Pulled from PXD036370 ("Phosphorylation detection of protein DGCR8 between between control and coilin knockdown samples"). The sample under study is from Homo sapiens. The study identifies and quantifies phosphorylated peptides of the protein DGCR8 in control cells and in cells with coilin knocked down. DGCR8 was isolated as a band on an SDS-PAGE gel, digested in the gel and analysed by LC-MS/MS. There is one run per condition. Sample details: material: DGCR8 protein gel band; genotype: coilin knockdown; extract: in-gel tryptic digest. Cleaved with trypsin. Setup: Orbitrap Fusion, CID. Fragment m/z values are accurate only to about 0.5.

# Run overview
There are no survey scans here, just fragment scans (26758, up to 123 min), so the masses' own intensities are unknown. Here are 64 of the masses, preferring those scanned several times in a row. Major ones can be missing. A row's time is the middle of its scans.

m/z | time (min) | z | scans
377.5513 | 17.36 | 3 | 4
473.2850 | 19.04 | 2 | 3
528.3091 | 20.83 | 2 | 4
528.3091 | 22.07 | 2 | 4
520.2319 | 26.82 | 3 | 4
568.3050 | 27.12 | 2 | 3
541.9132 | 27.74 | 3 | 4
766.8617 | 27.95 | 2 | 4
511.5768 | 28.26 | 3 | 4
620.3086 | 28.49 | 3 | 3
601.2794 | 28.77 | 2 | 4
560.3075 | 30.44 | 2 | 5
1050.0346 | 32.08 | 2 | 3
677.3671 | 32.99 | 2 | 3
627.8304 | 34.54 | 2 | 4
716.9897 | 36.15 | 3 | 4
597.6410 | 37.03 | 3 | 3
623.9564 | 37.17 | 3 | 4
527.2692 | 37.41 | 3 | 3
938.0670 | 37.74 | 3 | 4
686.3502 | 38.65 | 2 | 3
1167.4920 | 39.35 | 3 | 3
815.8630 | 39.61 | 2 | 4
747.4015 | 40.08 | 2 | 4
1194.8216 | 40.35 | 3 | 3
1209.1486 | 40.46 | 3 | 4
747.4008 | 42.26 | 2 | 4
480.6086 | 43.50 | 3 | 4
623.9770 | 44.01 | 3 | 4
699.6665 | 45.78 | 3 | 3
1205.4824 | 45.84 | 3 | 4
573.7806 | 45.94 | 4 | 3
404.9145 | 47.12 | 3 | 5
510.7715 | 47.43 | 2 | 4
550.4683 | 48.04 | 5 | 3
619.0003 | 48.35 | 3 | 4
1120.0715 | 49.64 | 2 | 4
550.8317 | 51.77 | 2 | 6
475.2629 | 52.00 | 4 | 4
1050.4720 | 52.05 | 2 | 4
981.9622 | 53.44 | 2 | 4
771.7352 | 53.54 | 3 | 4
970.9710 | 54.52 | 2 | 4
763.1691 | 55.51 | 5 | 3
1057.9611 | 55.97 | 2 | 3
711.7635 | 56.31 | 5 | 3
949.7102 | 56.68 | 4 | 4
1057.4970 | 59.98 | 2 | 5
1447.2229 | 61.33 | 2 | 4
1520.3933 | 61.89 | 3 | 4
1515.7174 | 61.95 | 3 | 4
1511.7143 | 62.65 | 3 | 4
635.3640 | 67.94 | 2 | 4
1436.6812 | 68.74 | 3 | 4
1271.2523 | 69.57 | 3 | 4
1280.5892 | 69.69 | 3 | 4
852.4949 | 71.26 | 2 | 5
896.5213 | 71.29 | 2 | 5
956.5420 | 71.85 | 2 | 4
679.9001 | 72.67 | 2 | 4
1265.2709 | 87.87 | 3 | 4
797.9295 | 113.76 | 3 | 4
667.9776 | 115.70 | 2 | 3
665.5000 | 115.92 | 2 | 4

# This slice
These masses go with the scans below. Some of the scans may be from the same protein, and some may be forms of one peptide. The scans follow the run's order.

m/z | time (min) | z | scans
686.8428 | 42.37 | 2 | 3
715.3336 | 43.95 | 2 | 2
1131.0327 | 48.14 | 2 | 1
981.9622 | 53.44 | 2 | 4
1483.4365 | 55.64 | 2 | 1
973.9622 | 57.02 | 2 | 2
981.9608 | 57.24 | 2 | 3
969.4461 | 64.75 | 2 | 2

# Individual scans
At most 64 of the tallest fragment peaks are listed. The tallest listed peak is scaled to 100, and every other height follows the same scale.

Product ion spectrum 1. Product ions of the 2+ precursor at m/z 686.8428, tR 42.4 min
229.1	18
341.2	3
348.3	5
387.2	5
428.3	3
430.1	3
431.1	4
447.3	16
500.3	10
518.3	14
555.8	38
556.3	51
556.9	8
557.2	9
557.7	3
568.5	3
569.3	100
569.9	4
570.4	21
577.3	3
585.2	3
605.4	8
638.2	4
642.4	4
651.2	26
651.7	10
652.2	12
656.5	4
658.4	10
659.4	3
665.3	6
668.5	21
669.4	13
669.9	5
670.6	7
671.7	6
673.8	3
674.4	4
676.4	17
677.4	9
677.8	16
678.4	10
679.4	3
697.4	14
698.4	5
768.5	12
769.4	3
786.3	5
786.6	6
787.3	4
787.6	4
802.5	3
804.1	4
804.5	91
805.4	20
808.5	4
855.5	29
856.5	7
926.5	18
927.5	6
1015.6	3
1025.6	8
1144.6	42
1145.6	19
Top candidate: M(+15.99)SIVASAQPGGEPL [firm, 99%]
Source protein: Microprocessor complex subunit DGCR8 (DGCR8, Q8WYQ5)
Fragment assignments: {"229.1": "y2", "569.3": "y6", "697.4": "y7", "768.5": "y8", "855.5": "y9", "926.5": "y10", "1025.6": "y11", "348.3": "b3", "447.3": "b4", "518.3": "b5", "605.4": "b6", "676.4": "b7", "804.5": "b8", "1015.6": "b11", "1144.6": "b12", "341.2": "y3-NH3", "500.3": "b5-H2O", "658.4": "b7-H2O", "577.3": "a6", "677.8": "parent-H2O(2+)", "659.4": "b7-H2O+i", "677.4": "b7+i", "698.4": "y7+i", "769.4": "y8+i", "805.4": "b8+i", "856.5": "y9+i", "927.5": "y10+i", "1145.6": "b12+i"}

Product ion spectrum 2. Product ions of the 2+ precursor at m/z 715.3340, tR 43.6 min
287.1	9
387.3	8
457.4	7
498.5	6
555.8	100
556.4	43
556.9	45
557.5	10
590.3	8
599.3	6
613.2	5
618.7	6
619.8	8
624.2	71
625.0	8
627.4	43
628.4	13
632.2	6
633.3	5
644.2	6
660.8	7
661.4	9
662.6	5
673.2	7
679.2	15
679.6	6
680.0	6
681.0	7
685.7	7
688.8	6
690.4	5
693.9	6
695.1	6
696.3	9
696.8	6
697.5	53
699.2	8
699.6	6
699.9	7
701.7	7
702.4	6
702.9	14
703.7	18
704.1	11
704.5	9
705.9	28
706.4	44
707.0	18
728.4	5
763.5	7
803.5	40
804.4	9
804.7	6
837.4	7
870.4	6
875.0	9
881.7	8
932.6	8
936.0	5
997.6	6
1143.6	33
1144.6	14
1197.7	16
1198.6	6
Top candidate: SAQPGGEPLC(+57.02)TVDV [firm, 99%]
Source protein: Microprocessor complex subunit DGCR8 (DGCR8, Q8WYQ5)
Fragment assignments: {"803.5": "y7", "932.6": "y8", "1143.6": "y11", "287.1": "b3", "498.5": "b6", "627.4": "b7", "837.4": "b9", "997.6": "b10", "1197.7": "b12", "599.3": "a7", "696.3": "a8", "628.4": "b7+i", "804.4": "y7+i", "1144.6": "y11+i", "1198.6": "b12+i"}

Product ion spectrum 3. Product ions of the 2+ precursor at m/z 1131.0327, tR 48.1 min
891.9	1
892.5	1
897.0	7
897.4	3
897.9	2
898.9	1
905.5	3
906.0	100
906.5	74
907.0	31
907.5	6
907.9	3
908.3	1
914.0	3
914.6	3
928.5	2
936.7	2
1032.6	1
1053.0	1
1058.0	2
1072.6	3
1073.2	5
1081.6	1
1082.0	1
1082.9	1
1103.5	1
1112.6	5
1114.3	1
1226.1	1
Top candidate: not identified

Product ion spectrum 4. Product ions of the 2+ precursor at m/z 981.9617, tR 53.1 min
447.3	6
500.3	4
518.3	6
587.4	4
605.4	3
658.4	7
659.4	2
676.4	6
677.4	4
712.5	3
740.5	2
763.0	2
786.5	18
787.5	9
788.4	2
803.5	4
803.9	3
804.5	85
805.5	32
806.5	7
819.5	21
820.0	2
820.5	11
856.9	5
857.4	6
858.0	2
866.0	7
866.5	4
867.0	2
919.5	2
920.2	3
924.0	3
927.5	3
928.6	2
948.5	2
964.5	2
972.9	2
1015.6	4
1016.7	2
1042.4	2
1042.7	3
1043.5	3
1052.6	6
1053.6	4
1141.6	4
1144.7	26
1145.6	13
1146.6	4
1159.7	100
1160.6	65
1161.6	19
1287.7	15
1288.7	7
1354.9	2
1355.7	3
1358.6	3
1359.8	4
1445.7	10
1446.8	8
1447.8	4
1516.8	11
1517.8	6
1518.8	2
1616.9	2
Top candidate: M(+15.99)SIVASAQPGGEP(+15.99)LC(+57.02)TVDV [speculative, 25%]; alternatively M(+15.99)SIVASAQP(+15.99)GGEPLC(+57.02)TVDV [speculative, 5%]
The peaks do not settle the modification site.
Source protein: Microprocessor complex subunit DGCR8 (DGCR8, Q8WYQ5), if the peptide is right
Fragment assignments (top candidate): {"819.5": "y7", "948.5": "y8", "1159.7": "y11", "1287.7": "y12", "1358.6": "y13", "1445.7": "y14", "1516.8": "y15", "447.3": "b4", "518.3": "b5", "605.4": "b6", "676.4": "b7", "804.5": "b8", "1015.6": "b11", "1144.7": "b12", "1141.6": "y11-H2O", "500.3": "b5-H2O", "587.4": "b6-H2O", "658.4": "b7-H2O", "786.5": "b8-H2O", "677.4": "b7+i", "805.5": "b8+i", "1016.7": "b11+i", "1145.6": "b12+i", "1160.6": "y11+i", "1288.7": "y12+i", "1359.8": "y13+i", "1446.8": "y14+i", "1517.8": "y15+i"}

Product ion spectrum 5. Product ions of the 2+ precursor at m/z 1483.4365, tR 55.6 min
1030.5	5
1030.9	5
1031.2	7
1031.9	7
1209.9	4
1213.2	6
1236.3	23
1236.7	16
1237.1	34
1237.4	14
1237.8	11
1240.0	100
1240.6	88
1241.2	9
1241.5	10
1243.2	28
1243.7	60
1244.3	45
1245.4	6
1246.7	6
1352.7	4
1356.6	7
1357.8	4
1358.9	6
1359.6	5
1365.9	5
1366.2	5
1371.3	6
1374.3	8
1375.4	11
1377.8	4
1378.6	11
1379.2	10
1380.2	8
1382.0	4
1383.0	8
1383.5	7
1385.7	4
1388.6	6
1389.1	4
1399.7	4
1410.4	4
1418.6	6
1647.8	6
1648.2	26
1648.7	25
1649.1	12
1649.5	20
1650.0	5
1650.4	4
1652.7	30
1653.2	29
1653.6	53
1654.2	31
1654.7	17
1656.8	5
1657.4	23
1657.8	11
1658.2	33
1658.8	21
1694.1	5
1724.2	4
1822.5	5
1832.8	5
Top candidate: no reliable match

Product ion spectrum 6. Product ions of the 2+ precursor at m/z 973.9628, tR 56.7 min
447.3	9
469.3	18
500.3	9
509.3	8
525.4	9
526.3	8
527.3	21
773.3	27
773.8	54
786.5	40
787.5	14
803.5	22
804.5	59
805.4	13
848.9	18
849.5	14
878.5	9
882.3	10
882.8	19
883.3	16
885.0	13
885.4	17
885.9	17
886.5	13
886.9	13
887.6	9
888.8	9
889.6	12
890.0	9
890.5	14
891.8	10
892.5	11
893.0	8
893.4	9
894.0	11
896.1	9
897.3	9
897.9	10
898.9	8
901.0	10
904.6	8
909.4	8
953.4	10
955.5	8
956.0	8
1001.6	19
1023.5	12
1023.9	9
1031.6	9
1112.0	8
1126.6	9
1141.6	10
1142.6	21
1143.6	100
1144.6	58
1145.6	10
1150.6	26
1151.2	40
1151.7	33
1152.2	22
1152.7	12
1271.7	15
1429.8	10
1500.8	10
Compared with scan 1, this peptide measures about 574.24 Da heavier. Shared peaks include that scan's b4 and b8. Shifted by that mass: that scan's y2 to 803.5 (y7 here), y6 to 1143.6 (y11 here), y7 to 1271.7 (y12 here), y9 to 1429.8 (y14 here), y10 to 1500.8 (y15 here).
Top candidate: M(+15.99)SIVASAQPGGEPLC(+57.02)TVDV [good, 90%]
Source protein: Microprocessor complex subunit DGCR8 (DGCR8, Q8WYQ5)
Fragment assignments: {"803.5": "y7", "1143.6": "y11", "1271.7": "y12", "1429.8": "y14", "1500.8": "y15", "447.3": "b4", "804.5": "b8", "500.3": "b5-H2O", "786.5": "b8-H2O", "1126.6": "b12-H2O", "805.4": "b8+i"}

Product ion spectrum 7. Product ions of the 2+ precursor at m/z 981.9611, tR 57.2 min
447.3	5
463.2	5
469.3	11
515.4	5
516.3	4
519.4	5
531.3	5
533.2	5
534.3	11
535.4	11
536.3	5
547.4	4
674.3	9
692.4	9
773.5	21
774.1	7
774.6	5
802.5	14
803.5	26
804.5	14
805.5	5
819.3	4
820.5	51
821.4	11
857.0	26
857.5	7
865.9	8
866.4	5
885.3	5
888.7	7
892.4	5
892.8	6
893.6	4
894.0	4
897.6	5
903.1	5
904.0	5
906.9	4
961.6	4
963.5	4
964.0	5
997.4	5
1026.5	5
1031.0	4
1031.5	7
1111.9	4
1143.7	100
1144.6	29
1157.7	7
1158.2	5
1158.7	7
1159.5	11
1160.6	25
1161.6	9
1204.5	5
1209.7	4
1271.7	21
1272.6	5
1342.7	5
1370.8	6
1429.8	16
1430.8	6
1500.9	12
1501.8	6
Top candidate: M(+31.99)SIVASAQPGGEPLC(+57.02)TVDV [tentative, 40%]
Source protein: Microprocessor complex subunit DGCR8 (DGCR8, Q8WYQ5), if the peptide is right
Fragment assignments: {"1143.7": "y11", "1271.7": "y12", "1342.7": "y13", "1429.8": "y14", "1500.9": "y15", "463.2": "b4", "534.3": "b5", "692.4": "b7", "820.5": "b8", "1031.5": "b11", "1160.6": "b12", "1370.8": "b14", "674.3": "b7-H2O", "802.5": "b8-H2O", "803.5": "y7 or b8-NH3", "821.4": "b8+i", "1144.6": "y11+i", "1161.6": "b12+i", "1272.6": "y12+i", "1430.8": "y14+i", "1501.8": "y15+i"}

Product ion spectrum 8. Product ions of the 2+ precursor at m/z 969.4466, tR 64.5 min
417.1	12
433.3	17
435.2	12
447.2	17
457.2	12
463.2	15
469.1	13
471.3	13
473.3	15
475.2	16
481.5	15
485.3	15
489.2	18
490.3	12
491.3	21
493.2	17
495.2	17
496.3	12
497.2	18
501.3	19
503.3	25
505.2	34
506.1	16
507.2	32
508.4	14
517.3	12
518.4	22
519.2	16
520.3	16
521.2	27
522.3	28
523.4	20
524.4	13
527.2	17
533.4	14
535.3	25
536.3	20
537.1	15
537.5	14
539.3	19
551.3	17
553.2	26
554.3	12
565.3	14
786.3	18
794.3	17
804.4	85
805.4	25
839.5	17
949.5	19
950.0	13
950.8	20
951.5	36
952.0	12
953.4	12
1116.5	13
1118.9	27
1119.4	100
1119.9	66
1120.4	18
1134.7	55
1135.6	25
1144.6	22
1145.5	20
Top candidate: none found

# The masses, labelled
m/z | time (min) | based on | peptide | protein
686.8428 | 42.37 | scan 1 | M(+15.99)SIVASAQPGGEPL | DGCR8
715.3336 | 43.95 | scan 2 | SAQPGGEPLC(+57.02)TVDV | DGCR8
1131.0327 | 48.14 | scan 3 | not assigned | -
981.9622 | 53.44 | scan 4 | M(+15.99)SIVASAQPGGEP(+15.99)LC(+57.02)TVDV (only a guess) | DGCR8, if the peptide is right
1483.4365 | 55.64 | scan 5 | not assigned | -
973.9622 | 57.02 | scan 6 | M(+15.99)SIVASAQPGGEPLC(+57.02)TVDV | DGCR8
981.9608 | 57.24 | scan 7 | M(+31.99)SIVASAQPGGEPLC(+57.02)TVDV (only a guess) | DGCR8, if the peptide is right
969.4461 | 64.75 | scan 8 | not assigned | -

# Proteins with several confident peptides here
- Scans 1, 2 and 6: 3 peptides of Microprocessor complex subunit DGCR8 (DGCR8, Q8WYQ5). These scans cover residues 755-773 of its 773 residues. Scans 4 and 7 may belong here too.